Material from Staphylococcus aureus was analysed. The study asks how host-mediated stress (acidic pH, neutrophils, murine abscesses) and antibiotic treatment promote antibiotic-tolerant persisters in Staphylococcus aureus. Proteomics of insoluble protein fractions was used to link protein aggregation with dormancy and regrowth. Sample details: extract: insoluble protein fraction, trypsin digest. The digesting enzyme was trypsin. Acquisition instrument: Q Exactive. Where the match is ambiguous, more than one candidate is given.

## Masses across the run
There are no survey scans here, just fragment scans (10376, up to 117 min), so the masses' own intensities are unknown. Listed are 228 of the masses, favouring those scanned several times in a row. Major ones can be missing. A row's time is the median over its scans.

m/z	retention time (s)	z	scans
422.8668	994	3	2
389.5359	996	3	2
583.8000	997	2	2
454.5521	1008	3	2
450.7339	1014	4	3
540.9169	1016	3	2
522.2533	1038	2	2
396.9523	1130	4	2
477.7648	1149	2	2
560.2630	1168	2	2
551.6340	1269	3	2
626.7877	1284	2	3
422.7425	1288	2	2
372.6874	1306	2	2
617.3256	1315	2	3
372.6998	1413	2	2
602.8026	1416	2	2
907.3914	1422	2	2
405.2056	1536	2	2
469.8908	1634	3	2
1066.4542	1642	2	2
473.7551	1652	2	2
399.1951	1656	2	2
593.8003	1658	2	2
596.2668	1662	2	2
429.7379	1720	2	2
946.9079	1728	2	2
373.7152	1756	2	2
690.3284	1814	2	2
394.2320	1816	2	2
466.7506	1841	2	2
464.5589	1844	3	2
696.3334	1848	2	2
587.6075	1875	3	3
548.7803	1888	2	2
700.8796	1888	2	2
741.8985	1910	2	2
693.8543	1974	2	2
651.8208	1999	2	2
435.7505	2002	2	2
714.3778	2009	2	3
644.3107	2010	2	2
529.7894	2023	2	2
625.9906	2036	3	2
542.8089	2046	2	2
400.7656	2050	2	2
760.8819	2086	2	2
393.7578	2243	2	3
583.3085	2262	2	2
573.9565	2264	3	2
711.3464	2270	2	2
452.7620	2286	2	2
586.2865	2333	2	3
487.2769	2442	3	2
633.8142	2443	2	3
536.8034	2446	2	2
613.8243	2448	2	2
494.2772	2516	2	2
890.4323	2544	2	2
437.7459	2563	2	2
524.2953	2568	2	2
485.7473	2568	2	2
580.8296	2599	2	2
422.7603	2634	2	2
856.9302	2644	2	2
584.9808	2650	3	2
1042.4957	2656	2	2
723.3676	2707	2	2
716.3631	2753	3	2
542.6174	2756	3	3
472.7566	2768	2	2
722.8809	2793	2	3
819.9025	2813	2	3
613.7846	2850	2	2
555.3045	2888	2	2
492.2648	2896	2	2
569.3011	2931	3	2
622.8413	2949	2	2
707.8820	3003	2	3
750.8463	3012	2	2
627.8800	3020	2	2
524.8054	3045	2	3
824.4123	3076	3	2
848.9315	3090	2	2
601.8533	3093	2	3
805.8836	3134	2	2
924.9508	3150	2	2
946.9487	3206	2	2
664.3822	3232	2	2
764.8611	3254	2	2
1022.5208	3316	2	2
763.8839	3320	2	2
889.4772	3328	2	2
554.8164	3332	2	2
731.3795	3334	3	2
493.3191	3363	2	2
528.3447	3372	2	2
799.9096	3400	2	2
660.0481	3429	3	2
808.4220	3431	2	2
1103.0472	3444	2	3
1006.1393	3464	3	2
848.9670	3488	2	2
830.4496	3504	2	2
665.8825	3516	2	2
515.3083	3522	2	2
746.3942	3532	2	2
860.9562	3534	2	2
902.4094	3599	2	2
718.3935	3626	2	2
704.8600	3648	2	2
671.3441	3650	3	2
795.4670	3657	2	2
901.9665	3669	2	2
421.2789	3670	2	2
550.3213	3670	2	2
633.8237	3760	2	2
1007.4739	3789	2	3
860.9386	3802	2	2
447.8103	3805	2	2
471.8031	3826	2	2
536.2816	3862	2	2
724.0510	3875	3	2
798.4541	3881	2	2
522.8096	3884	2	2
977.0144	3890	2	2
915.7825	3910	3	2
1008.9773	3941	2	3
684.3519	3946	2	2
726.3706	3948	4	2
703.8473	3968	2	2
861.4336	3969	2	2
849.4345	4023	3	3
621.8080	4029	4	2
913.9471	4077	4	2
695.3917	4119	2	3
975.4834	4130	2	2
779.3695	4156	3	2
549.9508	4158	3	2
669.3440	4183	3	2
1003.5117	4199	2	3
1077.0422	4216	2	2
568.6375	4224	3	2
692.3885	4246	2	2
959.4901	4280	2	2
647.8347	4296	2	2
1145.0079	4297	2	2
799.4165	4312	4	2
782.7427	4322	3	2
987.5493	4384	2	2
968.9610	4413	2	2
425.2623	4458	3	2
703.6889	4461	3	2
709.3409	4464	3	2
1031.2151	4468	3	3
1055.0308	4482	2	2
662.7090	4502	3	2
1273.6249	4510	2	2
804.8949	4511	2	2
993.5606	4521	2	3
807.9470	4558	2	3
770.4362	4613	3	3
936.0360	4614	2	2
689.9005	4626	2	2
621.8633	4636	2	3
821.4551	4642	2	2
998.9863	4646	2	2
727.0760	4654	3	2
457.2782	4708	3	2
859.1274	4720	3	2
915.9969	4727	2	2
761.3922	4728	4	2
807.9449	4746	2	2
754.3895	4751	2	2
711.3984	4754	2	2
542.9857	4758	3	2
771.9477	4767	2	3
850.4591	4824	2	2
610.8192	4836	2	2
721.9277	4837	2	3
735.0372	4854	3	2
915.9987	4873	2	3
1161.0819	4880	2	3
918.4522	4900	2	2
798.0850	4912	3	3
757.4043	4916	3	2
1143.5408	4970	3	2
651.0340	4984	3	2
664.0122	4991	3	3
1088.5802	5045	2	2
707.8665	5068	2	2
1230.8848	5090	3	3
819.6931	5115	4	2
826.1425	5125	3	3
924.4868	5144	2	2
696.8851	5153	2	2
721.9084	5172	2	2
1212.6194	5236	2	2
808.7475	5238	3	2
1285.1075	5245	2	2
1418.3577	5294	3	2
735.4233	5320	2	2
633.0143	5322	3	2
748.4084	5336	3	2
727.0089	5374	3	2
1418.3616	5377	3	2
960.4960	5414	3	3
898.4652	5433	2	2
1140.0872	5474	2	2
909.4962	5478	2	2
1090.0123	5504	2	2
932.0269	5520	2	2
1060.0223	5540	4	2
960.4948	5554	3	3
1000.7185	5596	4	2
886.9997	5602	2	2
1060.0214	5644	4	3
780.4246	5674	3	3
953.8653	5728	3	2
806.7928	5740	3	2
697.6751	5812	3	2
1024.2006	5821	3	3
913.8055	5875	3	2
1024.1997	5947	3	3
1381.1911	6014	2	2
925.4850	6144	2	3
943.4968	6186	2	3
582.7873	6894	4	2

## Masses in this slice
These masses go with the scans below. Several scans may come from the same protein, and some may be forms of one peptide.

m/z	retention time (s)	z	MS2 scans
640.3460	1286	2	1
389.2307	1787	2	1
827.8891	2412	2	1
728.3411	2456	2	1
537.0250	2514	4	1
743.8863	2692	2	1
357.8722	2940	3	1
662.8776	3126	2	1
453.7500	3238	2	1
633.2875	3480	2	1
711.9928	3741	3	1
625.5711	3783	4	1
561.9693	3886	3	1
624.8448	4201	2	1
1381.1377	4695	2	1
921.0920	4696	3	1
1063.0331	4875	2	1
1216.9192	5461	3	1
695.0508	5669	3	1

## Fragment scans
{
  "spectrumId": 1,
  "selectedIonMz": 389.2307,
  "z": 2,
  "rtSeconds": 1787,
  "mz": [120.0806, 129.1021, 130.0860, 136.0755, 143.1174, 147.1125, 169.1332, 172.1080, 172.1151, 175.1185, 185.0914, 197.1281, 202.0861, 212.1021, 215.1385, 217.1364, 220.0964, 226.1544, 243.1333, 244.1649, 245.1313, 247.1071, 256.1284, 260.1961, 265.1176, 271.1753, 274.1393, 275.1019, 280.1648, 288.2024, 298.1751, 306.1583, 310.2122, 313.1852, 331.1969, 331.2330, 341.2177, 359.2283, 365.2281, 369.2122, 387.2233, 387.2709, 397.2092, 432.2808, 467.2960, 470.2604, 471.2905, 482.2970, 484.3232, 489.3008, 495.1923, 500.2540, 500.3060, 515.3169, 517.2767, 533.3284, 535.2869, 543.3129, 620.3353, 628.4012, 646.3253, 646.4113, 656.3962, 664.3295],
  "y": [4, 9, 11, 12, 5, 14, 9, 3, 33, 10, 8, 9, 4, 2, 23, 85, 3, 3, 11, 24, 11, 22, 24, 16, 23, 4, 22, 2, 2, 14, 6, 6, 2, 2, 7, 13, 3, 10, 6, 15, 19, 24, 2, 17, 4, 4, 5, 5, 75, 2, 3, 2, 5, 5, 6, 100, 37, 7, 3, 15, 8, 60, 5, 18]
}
Explained peaks: {"y1-H2O": 129.10, "y1-NH3": 130.09, "y1": 147.11, "a2": 217.14, "b2": 245.13, "int. TTA-H2O": 256.13, "y2": 260.20, "int. TTA": 274.14, "y3": 331.23, "int. LTTA": 387.22, "y4": 432.28, "b5-H2O": 500.25, "y5-H2O": 515.32, "y5": 533.33, "y6-H2O": 628.40, "y6": 646.41}
Proposed sequence: MLTTAIK
Estimated confidence: 99%
Next best: none close
From: Small ribosomal subunit protein bS18 (rpsR, P66467)

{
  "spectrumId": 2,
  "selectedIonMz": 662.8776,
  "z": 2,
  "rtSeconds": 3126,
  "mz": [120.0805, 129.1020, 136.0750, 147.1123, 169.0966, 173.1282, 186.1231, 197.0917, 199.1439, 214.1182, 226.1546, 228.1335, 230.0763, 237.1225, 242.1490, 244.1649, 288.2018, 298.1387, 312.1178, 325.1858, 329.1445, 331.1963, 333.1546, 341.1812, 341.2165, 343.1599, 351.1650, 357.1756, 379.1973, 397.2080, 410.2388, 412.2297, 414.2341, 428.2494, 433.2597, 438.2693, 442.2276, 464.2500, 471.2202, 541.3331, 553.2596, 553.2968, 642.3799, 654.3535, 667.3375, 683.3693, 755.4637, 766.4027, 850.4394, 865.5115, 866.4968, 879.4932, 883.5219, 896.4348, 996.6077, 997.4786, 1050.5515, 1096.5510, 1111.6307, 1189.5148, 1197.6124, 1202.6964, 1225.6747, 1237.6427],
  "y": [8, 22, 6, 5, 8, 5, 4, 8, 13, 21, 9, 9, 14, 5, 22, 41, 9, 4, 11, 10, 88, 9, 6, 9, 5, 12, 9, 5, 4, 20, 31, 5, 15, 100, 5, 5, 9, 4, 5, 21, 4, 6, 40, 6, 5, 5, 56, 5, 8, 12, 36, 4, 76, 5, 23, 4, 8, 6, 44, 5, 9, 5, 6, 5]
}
Explained peaks: {"y1-H2O": 129.10, "y1": 147.11, "a2": 186.12, "b2-NH3": 197.09, "b2": 214.12, "y2-H2O": 226.15, "int. ND": 230.08, "int. IQ": 242.15, "y2": 244.16, "b3-NH3": 312.12, "b3": 329.14, "y3": 331.20, "int. NDI": 343.16, "int. DIQ": 357.18, "y4-H2O": 410.24, "a4": 414.23, "y4": 428.25, "y8-H2O++": 433.26, "b4": 442.23, "int. NDIQ": 471.22, "y5": 541.33, "b5-NH3": 553.26, "y6": 642.38, "b6": 683.37, "y7": 755.46, "b7-H2O": 766.40, "y8-H2O": 865.51, "y8-NH3": 866.50, "b8-H2O": 879.49, "y8": 883.52, "y9": 996.61, "y10": 1111.63, "y11": 1225.67}
Proposed sequence: VNDIQLTIPSPK
Estimated confidence: 99%
Next best: none close
From: tRNA N6-adenosine threonylcarbamoyltransferase (tsaD, Q99SK3)

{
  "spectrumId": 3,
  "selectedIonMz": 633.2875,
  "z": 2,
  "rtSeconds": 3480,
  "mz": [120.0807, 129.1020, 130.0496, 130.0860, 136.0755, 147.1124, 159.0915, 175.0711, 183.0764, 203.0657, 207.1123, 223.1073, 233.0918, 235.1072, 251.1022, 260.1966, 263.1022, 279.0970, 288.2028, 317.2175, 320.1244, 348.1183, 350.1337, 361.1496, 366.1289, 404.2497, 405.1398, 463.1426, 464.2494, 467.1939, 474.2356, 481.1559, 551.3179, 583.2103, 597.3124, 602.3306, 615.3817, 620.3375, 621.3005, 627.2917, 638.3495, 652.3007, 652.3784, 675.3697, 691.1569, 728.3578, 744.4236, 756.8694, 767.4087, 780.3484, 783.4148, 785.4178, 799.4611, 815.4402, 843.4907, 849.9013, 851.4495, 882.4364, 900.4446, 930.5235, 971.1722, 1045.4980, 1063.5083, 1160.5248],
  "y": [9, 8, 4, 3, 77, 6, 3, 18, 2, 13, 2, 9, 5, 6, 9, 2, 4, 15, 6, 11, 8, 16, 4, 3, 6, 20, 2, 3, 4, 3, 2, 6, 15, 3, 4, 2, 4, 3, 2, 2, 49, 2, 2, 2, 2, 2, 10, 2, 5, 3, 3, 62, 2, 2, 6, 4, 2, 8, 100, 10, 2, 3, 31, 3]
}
Explained peaks: {"imm. F": 120.08, "y1-H2O": 129.10, "y1-NH3": 130.09, "imm. Y": 136.08, "y1": 147.11, "a2": 175.07, "b2": 203.07, "int. FS-CO": 207.11, "int. SY-CO": 223.11, "int. SY-H2O": 233.09, "int. FS": 235.11, "int. SY": 251.10, "y2": 260.20, "int. DF": 263.10, "int. YD": 279.10, "y3": 317.22, "b3-H2O": 348.12, "int. DFS": 350.13, "b3": 366.13, "y4": 404.25, "b4-H2O": 463.14, "b4": 481.16, "y5": 551.32, "y6-H2O": 620.34, "y6": 638.35, "y7-H2O": 767.41, "y7": 785.42, "y8-H2O": 882.44, "y8": 900.44, "y9-H2O": 1045.50, "y9": 1063.51}
Proposed sequence: DSYDFSFSGLK
Estimated confidence: 99%
Next best: none close
From: tRNA N6-adenosine threonylcarbamoyltransferase (tsaD, Q99SK3)

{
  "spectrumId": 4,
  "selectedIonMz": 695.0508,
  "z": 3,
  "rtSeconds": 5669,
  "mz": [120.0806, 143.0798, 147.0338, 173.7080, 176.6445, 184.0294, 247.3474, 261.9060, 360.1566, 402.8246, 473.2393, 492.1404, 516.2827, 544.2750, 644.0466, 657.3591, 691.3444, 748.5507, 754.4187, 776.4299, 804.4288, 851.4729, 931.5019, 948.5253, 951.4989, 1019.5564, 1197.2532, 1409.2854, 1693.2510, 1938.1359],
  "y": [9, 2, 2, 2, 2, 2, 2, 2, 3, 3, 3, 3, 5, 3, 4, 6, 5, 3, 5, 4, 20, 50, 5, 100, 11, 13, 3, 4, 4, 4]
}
Explained peaks: {"imm. F": 120.08, "b3": 360.16, "a5": 516.28, "b5": 544.28, "int. PDALFI": 657.36, "b6": 691.34, "y6": 754.42, "a7": 776.43, "b7": 804.43, "y7": 851.47, "y8-NH3": 931.50, "y8": 948.53, "b8": 951.50, "y9": 1019.56}
Proposed sequence: FPDALFIFLAPPSLEHLR
Estimated confidence: 98%
Next best: none close
From: a variant or close relative of Guanylate kinase (gmk, P65219)

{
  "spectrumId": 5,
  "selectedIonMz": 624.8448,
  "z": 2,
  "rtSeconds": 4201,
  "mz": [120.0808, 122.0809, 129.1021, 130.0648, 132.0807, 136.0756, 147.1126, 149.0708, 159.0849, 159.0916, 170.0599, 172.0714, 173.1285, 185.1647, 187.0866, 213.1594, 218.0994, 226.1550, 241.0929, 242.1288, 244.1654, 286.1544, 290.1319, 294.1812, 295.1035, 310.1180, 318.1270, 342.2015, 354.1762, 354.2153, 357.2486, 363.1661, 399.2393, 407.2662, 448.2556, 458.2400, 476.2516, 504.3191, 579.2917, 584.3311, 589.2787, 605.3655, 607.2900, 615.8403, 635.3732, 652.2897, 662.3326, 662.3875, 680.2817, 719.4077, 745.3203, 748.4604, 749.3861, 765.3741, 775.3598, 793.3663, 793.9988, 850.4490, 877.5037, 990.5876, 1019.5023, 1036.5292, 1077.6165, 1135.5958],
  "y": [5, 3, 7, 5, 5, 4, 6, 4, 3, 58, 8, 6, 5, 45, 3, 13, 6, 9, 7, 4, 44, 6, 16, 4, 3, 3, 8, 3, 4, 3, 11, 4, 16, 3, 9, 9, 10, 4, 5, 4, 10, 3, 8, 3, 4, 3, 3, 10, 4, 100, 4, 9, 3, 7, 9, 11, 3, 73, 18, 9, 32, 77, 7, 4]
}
Explained peaks: {"imm. F": 120.08, "y1-H2O": 129.10, "y1": 147.11, "imm. W": 159.09, "a2": 185.16, "b2": 213.16, "y2-H2O": 226.16, "y2": 244.17, "int. VW": 286.15, "int. WM-CO": 290.13, "y5-H2O++": 294.18, "int. WM": 318.13, "y3": 357.25, "int. GGTF": 363.17, "b3": 399.24, "y4": 504.32, "y5": 605.37, "parent-H2O++": 615.84, "y6": 662.39, "y7": 719.41, "y8": 850.45, "y9-NH3": 1019.50, "y9": 1036.53, "y10": 1135.60}
Proposed sequence: LVWMGGTFLPK
Estimated confidence: 99%
Next best: none close
From: Purine nucleosidase (rihB, A0A8G2M937)

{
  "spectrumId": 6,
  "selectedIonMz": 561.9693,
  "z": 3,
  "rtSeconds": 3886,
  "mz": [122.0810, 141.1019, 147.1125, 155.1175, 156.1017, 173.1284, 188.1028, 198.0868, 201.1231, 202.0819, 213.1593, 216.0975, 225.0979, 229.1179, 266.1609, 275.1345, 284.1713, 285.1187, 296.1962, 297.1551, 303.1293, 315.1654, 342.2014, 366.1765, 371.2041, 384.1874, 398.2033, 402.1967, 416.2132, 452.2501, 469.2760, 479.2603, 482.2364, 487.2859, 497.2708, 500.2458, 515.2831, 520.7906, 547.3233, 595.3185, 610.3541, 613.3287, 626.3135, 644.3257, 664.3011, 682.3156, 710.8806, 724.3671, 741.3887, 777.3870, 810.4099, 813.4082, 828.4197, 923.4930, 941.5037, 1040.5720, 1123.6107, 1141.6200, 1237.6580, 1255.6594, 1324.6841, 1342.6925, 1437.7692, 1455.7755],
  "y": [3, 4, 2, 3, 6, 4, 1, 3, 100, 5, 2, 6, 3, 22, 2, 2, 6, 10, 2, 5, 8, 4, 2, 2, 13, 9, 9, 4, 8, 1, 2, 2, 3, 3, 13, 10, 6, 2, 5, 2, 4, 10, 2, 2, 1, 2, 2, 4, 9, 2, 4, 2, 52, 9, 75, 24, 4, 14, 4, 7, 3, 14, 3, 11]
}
Explained peaks: {"y1": 147.11, "int. NT-CO": 188.10, "int. NT-H2O": 198.09, "a2": 201.12, "int. SN": 202.08, "int. VL": 213.16, "int. NT": 216.10, "int. SH": 225.10, "b2": 229.12, "y2-H2O": 266.16, "y2": 284.17, "int. SNT-H2O": 285.12, "int. LSN-H2O": 297.16, "int. SNT": 303.13, "int. LSN": 315.17, "b3": 342.20, "y3": 371.20, "int. SNTV": 402.20, "int. LSNT": 416.21, "y4-H2O": 482.24, "y4": 500.25, "y9++": 520.79, "y5-H2O": 595.32, "y5": 613.33, "b6-H2O": 626.31, "b6": 644.33, "y6-NH3": 724.37, "y6": 741.39, "y7-H2O": 810.41, "y7": 828.42, "y8-H2O": 923.49, "y8": 941.50, "y9": 1040.57, "y10-H2O": 1123.61, "y10": 1141.62, "y11-H2O": 1237.66, "y11": 1255.66, "y12-H2O": 1324.68, "y12": 1342.69, "y13-H2O": 1437.77, "y13": 1455.78}
Proposed sequence: DILSNTVLSQIESHK
Estimated confidence: 99%
Next best: none close
From: tRNA N6-adenosine threonylcarbamoyltransferase (tsaD, Q99SK3)

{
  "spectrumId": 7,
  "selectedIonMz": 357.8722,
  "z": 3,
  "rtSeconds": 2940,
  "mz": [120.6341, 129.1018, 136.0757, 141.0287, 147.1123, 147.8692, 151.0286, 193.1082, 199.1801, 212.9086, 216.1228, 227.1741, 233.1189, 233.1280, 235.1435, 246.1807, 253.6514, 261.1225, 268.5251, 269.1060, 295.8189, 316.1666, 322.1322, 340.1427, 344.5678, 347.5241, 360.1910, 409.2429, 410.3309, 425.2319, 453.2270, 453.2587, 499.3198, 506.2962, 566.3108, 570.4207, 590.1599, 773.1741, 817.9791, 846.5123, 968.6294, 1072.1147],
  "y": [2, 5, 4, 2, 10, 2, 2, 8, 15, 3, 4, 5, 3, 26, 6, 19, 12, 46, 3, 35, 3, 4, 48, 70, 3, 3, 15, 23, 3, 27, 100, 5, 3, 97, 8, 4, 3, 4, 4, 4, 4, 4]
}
Explained peaks: {"y1-H2O": 129.10, "imm. Y": 136.08, "y1": 147.11, "int. LL-CO": 199.18, "int. LL": 227.17, "int. PY-CO": 233.13, "y2": 246.18, "y4++": 253.65, "int. PY": 261.12, "b2": 269.11, "int. MAL": 316.17, "b3-H2O": 322.13, "b3": 340.14, "int. PYV": 360.19, "y3": 409.24, "a4": 425.23, "b4": 453.23, "y4": 506.30, "b5": 566.31}
Proposed sequence: HMALLPYVK
Estimated confidence: 99%
Next best: none close
From: Small ribosomal subunit protein bS18 (rpsR, P66467)

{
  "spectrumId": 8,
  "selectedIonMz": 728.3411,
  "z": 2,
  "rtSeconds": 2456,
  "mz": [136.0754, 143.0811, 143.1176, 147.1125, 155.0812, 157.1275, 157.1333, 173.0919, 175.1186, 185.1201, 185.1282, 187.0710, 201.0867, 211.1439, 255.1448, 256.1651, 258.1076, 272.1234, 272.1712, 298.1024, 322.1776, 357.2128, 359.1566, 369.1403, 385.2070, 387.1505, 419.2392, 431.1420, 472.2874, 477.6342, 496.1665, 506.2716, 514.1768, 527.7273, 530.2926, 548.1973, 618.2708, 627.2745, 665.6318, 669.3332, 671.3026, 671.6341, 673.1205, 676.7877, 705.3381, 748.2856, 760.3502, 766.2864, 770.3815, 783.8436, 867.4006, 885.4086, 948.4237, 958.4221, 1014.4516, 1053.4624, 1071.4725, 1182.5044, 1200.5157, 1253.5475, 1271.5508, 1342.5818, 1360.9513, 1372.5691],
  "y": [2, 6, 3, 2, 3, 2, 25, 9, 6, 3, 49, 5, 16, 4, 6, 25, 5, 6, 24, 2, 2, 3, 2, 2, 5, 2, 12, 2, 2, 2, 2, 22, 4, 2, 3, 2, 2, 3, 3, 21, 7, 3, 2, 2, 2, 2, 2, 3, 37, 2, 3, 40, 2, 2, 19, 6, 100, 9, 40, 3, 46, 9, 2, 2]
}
Explained peaks: {"imm. Y": 136.08, "int. AA": 143.08, "a2": 157.13, "int. AE-CO": 173.09, "y1": 175.12, "b2": 185.13, "int. EG": 187.07, "int. AE": 201.09, "y2-NH3": 255.14, "b3": 256.17, "int. AEG": 258.11, "int. AAE": 272.12, "y2": 272.17, "a4": 357.21, "b4": 385.21, "int. AEGE": 387.15, "y3": 419.24, "int. EGED": 431.14, "y4": 506.27, "y9-NH3++": 527.73, "y11-H2O++": 627.27, "y5": 669.33, "y6": 770.38, "y7-H2O": 867.40, "y7": 885.41, "y8": 1014.45, "y9-H2O": 1053.46, "y9": 1071.47, "y10-H2O": 1182.50, "y10": 1200.52, "y11-H2O": 1253.55, "y11": 1271.55, "y12": 1342.58}
Proposed sequence: LAAEGEDTYSFPR
Estimated confidence: 99%
Next best: none close
From: tRNA N6-adenosine threonylcarbamoyltransferase (tsaD, Q99SK3)

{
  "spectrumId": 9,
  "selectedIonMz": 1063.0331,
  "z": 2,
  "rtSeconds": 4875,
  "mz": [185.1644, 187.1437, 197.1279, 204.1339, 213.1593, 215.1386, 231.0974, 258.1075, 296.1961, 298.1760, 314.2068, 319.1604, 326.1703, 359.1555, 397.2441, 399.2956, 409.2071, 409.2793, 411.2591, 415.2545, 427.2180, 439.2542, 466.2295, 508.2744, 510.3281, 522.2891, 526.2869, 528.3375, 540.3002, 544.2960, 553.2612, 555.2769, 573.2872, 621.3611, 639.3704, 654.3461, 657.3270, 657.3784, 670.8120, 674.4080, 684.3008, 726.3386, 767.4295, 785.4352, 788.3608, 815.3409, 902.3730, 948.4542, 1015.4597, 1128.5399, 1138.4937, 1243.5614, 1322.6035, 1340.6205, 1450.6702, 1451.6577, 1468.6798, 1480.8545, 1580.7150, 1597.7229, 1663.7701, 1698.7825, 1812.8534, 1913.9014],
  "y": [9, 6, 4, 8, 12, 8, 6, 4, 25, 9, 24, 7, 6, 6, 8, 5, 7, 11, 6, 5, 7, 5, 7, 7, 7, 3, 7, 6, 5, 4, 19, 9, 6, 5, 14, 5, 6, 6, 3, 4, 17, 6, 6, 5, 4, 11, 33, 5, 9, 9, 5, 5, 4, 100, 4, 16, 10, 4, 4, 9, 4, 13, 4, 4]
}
Explained peaks: {"a2": 185.16, "int. TL-CO": 187.14, "int. TL-H2O": 197.13, "y2": 204.13, "b2": 213.16, "int. TL": 215.14, "int. TE": 231.10, "int. EQ": 258.11, "b3-H2O": 296.20, "b3": 314.21, "y3": 319.16, "int. PDL": 326.17, "int. TEQ": 359.16, "b4-H2O": 409.28, "int. VTLT": 415.25, "int. PDLL": 439.25, "y4": 466.23, "b5-H2O": 510.33, "int. PDLLS": 526.29, "b5": 528.34, "y5": 553.26, "b6-H2O": 639.37, "int. PDLLSM": 657.33, "b6": 657.38, "y12++": 670.81, "y6": 684.30, "b7-H2O": 767.43, "b7": 785.44, "y7": 815.34, "y8": 902.37, "y9": 1015.46, "y10": 1128.54, "y11": 1243.56, "y12-H2O": 1322.60, "y12": 1340.62, "y13-H2O": 1450.67, "y13-NH3": 1451.66, "y13": 1468.68, "y14": 1597.72, "y15": 1698.78}
Proposed sequence: IVTLTEQPDLLSMMSFDGK
Estimated confidence: 99%
Next best: none close
From: Putative glycosyltransferase TagX (ACR79_11215, A0A1S5ZS02)

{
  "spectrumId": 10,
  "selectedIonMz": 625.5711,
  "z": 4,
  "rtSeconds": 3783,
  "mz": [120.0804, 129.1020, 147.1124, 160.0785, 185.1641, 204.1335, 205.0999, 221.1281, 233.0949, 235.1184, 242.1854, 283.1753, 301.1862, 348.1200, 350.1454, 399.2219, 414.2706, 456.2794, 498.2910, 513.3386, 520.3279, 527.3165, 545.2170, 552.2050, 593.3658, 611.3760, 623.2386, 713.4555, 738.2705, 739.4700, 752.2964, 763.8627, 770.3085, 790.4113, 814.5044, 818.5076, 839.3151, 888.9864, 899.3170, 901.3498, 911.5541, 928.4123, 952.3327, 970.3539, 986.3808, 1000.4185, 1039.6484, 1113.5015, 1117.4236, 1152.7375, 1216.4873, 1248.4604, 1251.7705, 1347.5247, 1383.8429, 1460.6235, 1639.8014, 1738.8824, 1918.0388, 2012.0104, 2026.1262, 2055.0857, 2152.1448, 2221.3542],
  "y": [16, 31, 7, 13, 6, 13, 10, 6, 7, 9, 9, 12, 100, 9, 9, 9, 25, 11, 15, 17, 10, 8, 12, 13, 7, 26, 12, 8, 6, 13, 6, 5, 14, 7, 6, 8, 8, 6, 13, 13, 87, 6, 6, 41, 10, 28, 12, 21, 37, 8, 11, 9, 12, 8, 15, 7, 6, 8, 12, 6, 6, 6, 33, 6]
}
Explained peaks: {"imm. F": 120.08, "y1-H2O": 129.10, "y1": 147.11, "y2": 204.13, "a2": 205.10, "b2": 233.09, "int. PH": 235.12, "int. IK": 242.19, "y3-H2O": 283.18, "y3": 301.19, "b3": 348.12, "int. DPH": 350.15, "int. PTSI": 399.22, "y4": 414.27, "y9++": 456.28, "int. PTSIV": 498.29, "y5": 513.34, "y10++": 520.33, "int. PHDSD": 552.21, "int. PTSIVL": 611.38, "int. PHDSDA": 623.24, "y7": 713.46, "y8": 814.50, "b8": 899.32, "y9": 911.55, "b17-H2O++": 928.41, "b9": 970.35, "y10": 1039.65, "b10": 1117.42, "y11": 1152.74, "b11": 1248.46, "b12": 1347.52, "b13": 1460.62, "y18": 1918.04, "y19": 2055.09, "y20": 2152.14}
Proposed sequence: MTDPHDSDAFMVIKPTSIVLPGK
Estimated confidence: 99%
Next best: none close
From: Putative glycosyltransferase TagX (ACR79_11215, A0A1S5ZS02)

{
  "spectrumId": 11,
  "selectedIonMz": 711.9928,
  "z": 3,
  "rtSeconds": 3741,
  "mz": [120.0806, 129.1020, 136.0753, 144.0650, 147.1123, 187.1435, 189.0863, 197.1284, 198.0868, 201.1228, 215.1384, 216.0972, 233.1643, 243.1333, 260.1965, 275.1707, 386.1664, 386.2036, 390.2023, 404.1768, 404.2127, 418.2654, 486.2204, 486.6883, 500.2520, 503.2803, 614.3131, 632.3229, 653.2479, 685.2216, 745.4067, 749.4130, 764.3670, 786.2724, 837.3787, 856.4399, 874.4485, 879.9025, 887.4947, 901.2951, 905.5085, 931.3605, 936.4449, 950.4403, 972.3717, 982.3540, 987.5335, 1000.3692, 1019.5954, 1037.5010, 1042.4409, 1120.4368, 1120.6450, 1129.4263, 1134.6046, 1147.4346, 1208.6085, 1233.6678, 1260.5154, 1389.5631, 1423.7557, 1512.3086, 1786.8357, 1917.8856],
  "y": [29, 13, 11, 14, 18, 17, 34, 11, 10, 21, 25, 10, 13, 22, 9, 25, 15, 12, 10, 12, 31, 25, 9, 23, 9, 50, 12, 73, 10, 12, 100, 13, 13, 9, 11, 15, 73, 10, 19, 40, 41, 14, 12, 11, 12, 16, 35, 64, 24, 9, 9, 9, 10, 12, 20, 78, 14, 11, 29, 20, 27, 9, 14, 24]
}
Explained peaks: {"imm. F": 120.08, "y1-H2O": 129.10, "y1": 147.11, "a2": 189.09, "y2-NH3": 201.12, "int. LE-CO": 215.14, "int. LE": 243.13, "y3": 275.17, "y4-H2O": 386.20, "int. FLE": 390.20, "y4": 404.21, "y5": 503.28, "y6-H2O": 614.31, "y6": 632.32, "y7": 745.41, "b7": 786.27, "y8-H2O": 856.44, "y8": 874.45, "b8": 901.30, "y17-H2O++": 950.44, "a9": 972.37, "b9-H2O": 982.35, "y9": 987.53, "b9": 1000.37, "b10-H2O": 1129.43, "y10": 1134.60, "b10": 1147.43, "y11": 1233.67, "b11": 1260.52, "b12": 1389.56, "y16": 1786.84, "y17": 1917.89}
Proposed sequence: DTMDEGHDVFLEIEVEGAK
Estimated confidence: 99%
Next best: none close
From: Guanylate kinase (gmk, P65219)

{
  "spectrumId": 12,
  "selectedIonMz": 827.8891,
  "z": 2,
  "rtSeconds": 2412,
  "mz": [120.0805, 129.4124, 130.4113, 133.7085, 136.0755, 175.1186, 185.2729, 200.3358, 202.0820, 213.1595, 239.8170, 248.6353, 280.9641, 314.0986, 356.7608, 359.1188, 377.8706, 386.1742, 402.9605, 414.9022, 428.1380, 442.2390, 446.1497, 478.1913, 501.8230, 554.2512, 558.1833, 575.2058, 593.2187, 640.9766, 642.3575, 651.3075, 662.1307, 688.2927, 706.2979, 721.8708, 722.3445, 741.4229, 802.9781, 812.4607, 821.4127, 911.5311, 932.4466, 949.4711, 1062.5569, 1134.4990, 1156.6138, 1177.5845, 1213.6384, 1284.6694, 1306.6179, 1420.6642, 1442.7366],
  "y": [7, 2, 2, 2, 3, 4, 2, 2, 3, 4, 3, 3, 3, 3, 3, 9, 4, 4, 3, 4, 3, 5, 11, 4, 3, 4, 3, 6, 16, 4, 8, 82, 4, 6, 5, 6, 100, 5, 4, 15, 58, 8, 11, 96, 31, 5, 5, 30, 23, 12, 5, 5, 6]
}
Explained peaks: {"imm. F": 120.08, "imm. Y": 136.08, "y1": 175.12, "int. SN": 202.08, "int. NED": 359.12, "int. SNED": 446.15, "b4": 478.19, "y4": 554.25, "b5-H2O": 575.21, "b5": 593.22, "y5": 651.31, "b6-H2O": 688.29, "b6": 706.30, "y6": 722.34, "y7": 821.41, "y8-NH3": 932.45, "y8": 949.47, "y9": 1062.56, "y10": 1177.58, "y11": 1306.62, "y12": 1420.66}
Proposed sequence: FSNEDIQVAPSYER
Estimated confidence: 99%
Next best: none close
From: Purine nucleosidase (rihB, A0A8G2M937)
Probably mixed in: IVGTAGGGMVAVTVTGHK, 2+, precursor 827.95. Ions: b2 213.16, y4 442.24, y6 642.36, y7 741.42, y8 812.46, y9 911.53, y12 1156.61, y13 1213.64, y14 1284.67, y16 1442.74

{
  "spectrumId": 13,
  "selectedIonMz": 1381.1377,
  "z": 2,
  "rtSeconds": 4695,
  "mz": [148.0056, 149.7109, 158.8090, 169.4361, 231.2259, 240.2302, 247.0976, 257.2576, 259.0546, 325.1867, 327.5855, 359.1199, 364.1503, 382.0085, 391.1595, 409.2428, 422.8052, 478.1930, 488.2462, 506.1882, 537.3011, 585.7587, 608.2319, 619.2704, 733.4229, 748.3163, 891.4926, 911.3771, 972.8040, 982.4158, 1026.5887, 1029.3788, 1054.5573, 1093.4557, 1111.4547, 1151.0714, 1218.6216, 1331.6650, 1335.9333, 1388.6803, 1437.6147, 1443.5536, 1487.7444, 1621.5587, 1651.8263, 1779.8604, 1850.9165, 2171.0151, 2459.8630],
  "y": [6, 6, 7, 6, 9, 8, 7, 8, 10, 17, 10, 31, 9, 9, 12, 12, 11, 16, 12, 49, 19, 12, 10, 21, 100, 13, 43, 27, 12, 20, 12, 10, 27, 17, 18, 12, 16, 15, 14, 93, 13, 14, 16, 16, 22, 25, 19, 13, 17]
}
Explained peaks: {"int. PVQ": 325.19, "b3": 359.12, "int. EYA": 364.15, "int. DQF": 391.16, "y3": 409.24, "a4": 478.19, "int. PVQY": 488.25, "b4": 506.19, "y4": 537.30, "b5": 619.27, "y6": 733.42, "b6": 748.32, "y8": 891.49, "b7": 911.38, "b8": 982.42, "y9": 1054.56, "b9-H2O": 1093.46, "b9": 1111.45, "y11": 1331.67, "y12": 1388.68, "y13": 1487.74, "y15": 1779.86, "y16": 1850.92}
Proposed sequence: DDQFIEYAEYVGNYYGTPVQYVK
Estimated confidence: 99%
Next best: none close
From: Guanylate kinase (gmk, P65219)

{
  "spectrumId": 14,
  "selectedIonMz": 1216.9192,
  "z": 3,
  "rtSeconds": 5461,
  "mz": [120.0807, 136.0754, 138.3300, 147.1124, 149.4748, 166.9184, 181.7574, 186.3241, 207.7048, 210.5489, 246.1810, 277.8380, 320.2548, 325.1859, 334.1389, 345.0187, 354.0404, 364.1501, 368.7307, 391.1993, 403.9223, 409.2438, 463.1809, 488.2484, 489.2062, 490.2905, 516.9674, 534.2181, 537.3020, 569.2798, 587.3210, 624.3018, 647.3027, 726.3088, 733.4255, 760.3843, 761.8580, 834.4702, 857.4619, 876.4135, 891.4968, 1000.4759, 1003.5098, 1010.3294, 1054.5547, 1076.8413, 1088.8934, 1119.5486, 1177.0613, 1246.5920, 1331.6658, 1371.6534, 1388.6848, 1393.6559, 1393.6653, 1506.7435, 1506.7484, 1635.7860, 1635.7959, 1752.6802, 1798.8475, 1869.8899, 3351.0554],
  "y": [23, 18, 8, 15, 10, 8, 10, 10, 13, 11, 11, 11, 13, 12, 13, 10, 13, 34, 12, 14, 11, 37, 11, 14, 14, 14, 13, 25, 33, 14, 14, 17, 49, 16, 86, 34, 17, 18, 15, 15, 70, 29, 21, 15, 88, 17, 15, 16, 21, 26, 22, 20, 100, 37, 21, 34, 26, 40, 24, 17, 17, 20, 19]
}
Relative to scan 13, this peptide measures about 887.47 Da heavier. Recurring here: that scan's y3, y4, y6, y8, y9, y11 and y12. Shifted by that mass: scan 13's b3 to 1246.59 (b11 here), b4 to 1393.67 (b12 here), b5 to 1506.75 (b13 here), b6 to 1635.79 (b14 here), b7 to 1798.85 (b15 here).
Explained peaks: {"imm. F": 120.08, "imm. Y": 136.08, "y1": 147.11, "y2": 246.18, "int. PVQ": 325.19, "b3": 334.14, "int. EYA": 364.15, "int. VQY": 391.20, "y3": 409.24, "b4": 463.18, "int. PVQY": 488.25, "b5": 534.22, "y4": 537.30, "int. PVQYV": 587.32, "b6": 647.30, "y6": 733.43, "b7": 760.38, "y7": 834.47, "y8": 891.50, "b9": 1003.51, "y9": 1054.55, "y19-H2O++": 1119.55, "b11": 1246.59, "y11": 1331.67, "y12-NH3": 1371.65, "y12": 1388.68, "b12": 1393.67, "b13": 1506.75, "b14": 1635.79, "b15": 1798.85, "b16": 1869.89}
Proposed sequence: DAFEALIKDDQFIEYAEYVGNYYGTPVQYVK
Estimated confidence: 99%
Next best: none close
From: Guanylate kinase (gmk, P65219)

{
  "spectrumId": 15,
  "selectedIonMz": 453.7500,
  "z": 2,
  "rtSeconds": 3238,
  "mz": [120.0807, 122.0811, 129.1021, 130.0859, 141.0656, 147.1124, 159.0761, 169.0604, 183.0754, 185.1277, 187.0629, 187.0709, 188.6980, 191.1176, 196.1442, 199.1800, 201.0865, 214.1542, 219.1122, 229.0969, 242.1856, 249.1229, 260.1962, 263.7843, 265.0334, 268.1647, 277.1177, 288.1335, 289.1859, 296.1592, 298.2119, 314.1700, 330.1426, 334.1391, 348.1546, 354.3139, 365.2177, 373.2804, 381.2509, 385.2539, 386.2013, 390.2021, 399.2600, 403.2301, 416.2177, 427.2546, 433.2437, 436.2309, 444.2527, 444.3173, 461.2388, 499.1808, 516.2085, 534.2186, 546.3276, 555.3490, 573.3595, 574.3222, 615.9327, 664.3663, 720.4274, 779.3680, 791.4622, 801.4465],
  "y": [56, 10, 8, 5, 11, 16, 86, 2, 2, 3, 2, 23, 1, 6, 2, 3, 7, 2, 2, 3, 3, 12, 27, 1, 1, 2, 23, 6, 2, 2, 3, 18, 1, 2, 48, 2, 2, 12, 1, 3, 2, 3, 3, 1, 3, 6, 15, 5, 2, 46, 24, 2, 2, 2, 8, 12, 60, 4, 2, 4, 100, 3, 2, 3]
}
Against scan 14, the neutral mass is about 2742.25 Da lighter. Shared peaks include scan 14's b3, b5 and y1.
Explained peaks: {"imm. F": 120.08, "y1-H2O": 129.10, "y1-NH3": 130.09, "y1": 147.11, "a2": 159.08, "b2-H2O": 169.06, "int. EA-H2O": 183.08, "int. AL": 185.13, "b2": 187.07, "int. AF-CO": 191.12, "int. EA": 201.09, "int. AF": 219.11, "y2-H2O": 242.19, "int. FE-CO": 249.12, "y2": 260.20, "int. FE": 277.12, "int. EAL-H2O": 296.16, "int. ALI": 298.21, "int. EAL": 314.17, "int. AFE-H2O": 330.14, "b3": 334.14, "int. AFE": 348.15, "y3": 373.28, "int. EALI": 427.25, "y4": 444.32, "int. FEAL": 461.24, "b5-H2O": 516.21, "b5": 534.22, "y5-H2O": 555.35, "y5": 573.36, "y6": 720.43, "y7": 791.46}
Proposed sequence: DAFEALIK
Estimated confidence: 99%
Next best: none close
From: Guanylate kinase (gmk, P65219)

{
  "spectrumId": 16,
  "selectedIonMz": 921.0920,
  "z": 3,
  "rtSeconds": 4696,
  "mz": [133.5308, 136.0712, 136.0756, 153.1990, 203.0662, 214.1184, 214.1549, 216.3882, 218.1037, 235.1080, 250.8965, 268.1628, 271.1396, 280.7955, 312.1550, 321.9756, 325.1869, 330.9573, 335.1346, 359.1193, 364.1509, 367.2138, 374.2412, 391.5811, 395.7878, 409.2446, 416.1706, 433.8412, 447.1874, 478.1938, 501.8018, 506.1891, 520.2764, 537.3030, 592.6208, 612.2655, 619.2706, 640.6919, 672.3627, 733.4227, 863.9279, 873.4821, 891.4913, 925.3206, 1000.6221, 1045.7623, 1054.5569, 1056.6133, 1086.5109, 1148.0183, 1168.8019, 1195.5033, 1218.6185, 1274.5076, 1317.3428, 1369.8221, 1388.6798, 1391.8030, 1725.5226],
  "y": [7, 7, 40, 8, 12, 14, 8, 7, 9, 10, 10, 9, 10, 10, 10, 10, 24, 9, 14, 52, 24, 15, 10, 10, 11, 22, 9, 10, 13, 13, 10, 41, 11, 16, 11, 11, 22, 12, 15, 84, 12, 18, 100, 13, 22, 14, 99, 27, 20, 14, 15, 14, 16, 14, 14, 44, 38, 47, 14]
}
Same neutral mass as scan 13, in a different charge state and at about the same time. Recurring here: scan 13's b4, b5, y3, y4, y6, y8, y9 and y12.
Explained peaks: {"imm. Y": 136.08, "a2": 203.07, "int. YA": 235.11, "int. VGN": 271.14, "int. PVQ": 325.19, "int. GNY": 335.13, "b3": 359.12, "int. EYA": 364.15, "y6++": 367.21, "y3": 409.24, "a4": 478.19, "b4": 506.19, "y4-NH3": 520.28, "y4": 537.30, "b5": 619.27, "y6": 733.42, "y8-H2O": 873.48, "y8": 891.49, "y9": 1054.56, "b10": 1274.51, "y12": 1388.68}
Proposed sequence: DDQFIEYAEYVGNYYGTPVQYVK
Estimated confidence: 90%
Next best: none close
From: Guanylate kinase (gmk, P65219)

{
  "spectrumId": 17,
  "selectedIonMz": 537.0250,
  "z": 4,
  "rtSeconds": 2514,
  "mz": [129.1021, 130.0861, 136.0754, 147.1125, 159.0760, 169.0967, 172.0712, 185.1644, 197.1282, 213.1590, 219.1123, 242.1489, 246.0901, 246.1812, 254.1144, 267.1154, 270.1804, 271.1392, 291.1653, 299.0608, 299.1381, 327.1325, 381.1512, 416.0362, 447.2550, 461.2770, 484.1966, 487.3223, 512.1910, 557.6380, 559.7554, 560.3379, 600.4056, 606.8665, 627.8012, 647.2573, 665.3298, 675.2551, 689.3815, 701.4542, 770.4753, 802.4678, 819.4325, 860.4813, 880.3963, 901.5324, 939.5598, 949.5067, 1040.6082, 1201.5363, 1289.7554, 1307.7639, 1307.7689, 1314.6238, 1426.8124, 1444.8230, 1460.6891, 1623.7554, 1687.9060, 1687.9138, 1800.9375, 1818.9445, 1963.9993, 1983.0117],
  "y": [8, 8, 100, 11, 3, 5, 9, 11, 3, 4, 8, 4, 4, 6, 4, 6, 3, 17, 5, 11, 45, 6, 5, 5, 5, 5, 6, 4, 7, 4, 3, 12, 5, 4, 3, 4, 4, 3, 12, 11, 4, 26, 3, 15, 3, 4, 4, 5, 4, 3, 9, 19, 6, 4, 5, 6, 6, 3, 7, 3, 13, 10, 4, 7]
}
Explained peaks: {"y1-H2O": 129.10, "y1-NH3": 130.09, "imm. Y": 136.08, "y1": 147.11, "int. PA": 169.10, "int. LV-CO": 185.16, "int. LV": 213.16, "int. IQ": 242.15, "int. MN": 246.09, "y2": 246.18, "a2": 299.14, "b2": 327.13, "int. NEH": 381.15, "y8-H2O++": 461.28, "y4": 487.32, "int. MNEH": 512.19, "y5": 600.41, "y6": 701.45, "y8": 939.56, "y9": 1040.61, "y12-H2O": 1289.76, "y12": 1307.77, "y13-H2O": 1426.81, "y13": 1444.82, "y15": 1687.91, "y16-H2O": 1800.94, "y16": 1818.94, "y17-H2O": 1964.00}
Proposed sequence: YYMNEHPAVTHTTIQLVK
Estimated confidence: 99%
Next best: none close
From: Putative glycosyltransferase TagX (ACR79_11215, A0A1S5ZS02)

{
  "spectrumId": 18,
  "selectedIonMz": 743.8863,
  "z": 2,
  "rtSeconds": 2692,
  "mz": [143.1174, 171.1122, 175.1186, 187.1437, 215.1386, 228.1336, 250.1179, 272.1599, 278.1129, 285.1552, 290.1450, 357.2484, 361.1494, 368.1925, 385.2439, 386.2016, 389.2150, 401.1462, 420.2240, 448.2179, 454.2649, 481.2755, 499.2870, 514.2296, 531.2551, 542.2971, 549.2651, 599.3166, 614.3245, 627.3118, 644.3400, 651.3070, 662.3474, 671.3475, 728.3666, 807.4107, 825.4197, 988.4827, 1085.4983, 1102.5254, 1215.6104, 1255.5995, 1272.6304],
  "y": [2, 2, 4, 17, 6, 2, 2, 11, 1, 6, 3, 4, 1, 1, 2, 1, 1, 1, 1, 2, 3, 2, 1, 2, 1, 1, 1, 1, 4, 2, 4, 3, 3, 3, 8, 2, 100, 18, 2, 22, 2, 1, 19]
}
Explained peaks: {"int. IG-CO": 143.12, "int. IG": 171.11, "y1": 175.12, "a2": 187.14, "b2": 215.14, "int. LN": 228.13, "int. NY-CO": 250.12, "b3": 272.16, "int. NY": 278.11, "int. GLN": 285.16, "y2": 290.15, "a4": 357.25, "b4": 385.24, "y3": 389.22, "int. GLNY": 448.22, "b5-H2O": 481.28, "b5": 499.29, "y5": 614.32, "b6-H2O": 644.34, "b6": 662.35, "y6": 671.35, "y7": 728.37, "y8-H2O": 807.41, "y8": 825.42, "y9": 988.48, "y10-NH3": 1085.50, "y10": 1102.53, "y11": 1215.61, "y12-NH3": 1255.60, "y12": 1272.63}
Proposed sequence: TIGLNYPGGPQVDR
Estimated confidence: 99%
Next best: none close
From: tRNA N6-adenosine threonylcarbamoyltransferase (tsaD, Q99SK3)

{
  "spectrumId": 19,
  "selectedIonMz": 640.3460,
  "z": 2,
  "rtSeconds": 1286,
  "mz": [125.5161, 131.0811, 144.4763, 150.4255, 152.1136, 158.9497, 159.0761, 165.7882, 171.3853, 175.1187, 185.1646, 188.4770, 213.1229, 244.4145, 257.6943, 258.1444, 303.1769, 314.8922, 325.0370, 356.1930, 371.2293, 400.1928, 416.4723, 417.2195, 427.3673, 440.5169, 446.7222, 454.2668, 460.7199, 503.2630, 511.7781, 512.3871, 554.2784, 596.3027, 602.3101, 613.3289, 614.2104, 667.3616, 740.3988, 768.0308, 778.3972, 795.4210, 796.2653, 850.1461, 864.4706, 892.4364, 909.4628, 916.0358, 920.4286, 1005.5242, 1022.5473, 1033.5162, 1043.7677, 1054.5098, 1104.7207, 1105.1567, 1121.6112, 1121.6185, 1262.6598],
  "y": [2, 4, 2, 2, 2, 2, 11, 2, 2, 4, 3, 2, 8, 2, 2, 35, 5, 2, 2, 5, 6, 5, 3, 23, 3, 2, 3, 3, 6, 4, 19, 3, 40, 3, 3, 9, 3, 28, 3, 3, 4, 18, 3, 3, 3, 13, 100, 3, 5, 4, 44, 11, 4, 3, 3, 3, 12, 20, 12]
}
Explained peaks: {"a2": 131.08, "b2": 159.08, "y1": 175.12, "b3": 258.14, "y2": 303.18, "int. INQ": 356.19, "b4": 371.23, "y3-NH3": 400.19, "y3": 417.22, "y7-NH3++": 446.72, "y8-NH3++": 503.26, "y8++": 511.78, "y4": 554.28, "b6-NH3": 596.30, "b6": 613.33, "y5": 667.36, "y6-NH3": 778.40, "y6": 795.42, "y7-NH3": 892.44, "y7": 909.46, "y8-NH3": 1005.52, "y8": 1022.55, "y9": 1121.62}
Proposed sequence: SAVINQLHNQR
Estimated confidence: 99%
Next best: none close
From: tRNA N6-adenosine threonylcarbamoyltransferase (tsaD, Q99SK3)

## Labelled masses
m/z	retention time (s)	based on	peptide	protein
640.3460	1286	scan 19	SAVINQLHNQR	tsaD
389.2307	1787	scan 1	MLTTAIK	rpsR
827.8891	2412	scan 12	FSNEDIQVAPSYER	rihB
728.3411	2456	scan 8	LAAEGEDTYSFPR	tsaD
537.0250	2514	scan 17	YYMNEHPAVTHTTIQLVK	Putative glycosyltransferase TagX (A0A1S5ZS02)
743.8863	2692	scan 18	TIGLNYPGGPQVDR	tsaD
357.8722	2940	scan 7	HMALLPYVK	rpsR
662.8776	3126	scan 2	VNDIQLTIPSPK	tsaD
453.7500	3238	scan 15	DAFEALIK	gmk
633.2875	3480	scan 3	DSYDFSFSGLK	tsaD
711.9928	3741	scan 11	DTMDEGHDVFLEIEVEGAK	gmk
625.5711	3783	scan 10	MTDPHDSDAFMVIKPTSIVLPGK	Putative glycosyltransferase TagX (A0A1S5ZS02)
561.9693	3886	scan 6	DILSNTVLSQIESHK	tsaD
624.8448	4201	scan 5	LVWMGGTFLPK	rihB
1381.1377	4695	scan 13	DDQFIEYAEYVGNYYGTPVQYVK	gmk
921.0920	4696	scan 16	DDQFIEYAEYVGNYYGTPVQYVK	gmk
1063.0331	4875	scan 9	IVTLTEQPDLLSMMSFDGK	Putative glycosyltransferase TagX (A0A1S5ZS02)
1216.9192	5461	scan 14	DAFEALIKDDQFIEYAEYVGNYYGTPVQYVK	gmk
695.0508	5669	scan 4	FPDALFIFLAPPSLEHLR	a variant or close relative of gmk

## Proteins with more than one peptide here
- Scans 1 and 7: 2 peptides of Small ribosomal subunit protein bS18 (rpsR, P66467). These scans cover residues 59-65 and 69-77 of its 80 residues.
- Scans 2, 3, 6, 8, 18 and 19: 6 peptides of tRNA N6-adenosine threonylcarbamoyltransferase (tsaD, Q99SK3). These scans cover residues 27-41, 175-201, 207-228 and 289-300 of its 341 residues.
- Scans 4, 11, 13, 14, 15 and 16: 5 peptides of Guanylate kinase (gmk, P65219) or of its close relatives.
- Scans 5 and 12: 2 peptides of Purine nucleosidase (rihB, A0A8G2M937). These scans cover residues 56-69 and 150-160 of its 313 residues.
- Scans 9, 10 and 17: 3 peptides of Putative glycosyltransferase TagX (ACR79_11215, A0A1S5ZS02). These scans cover residues 79-101, 144-162 and 262-279 of its 353 residues.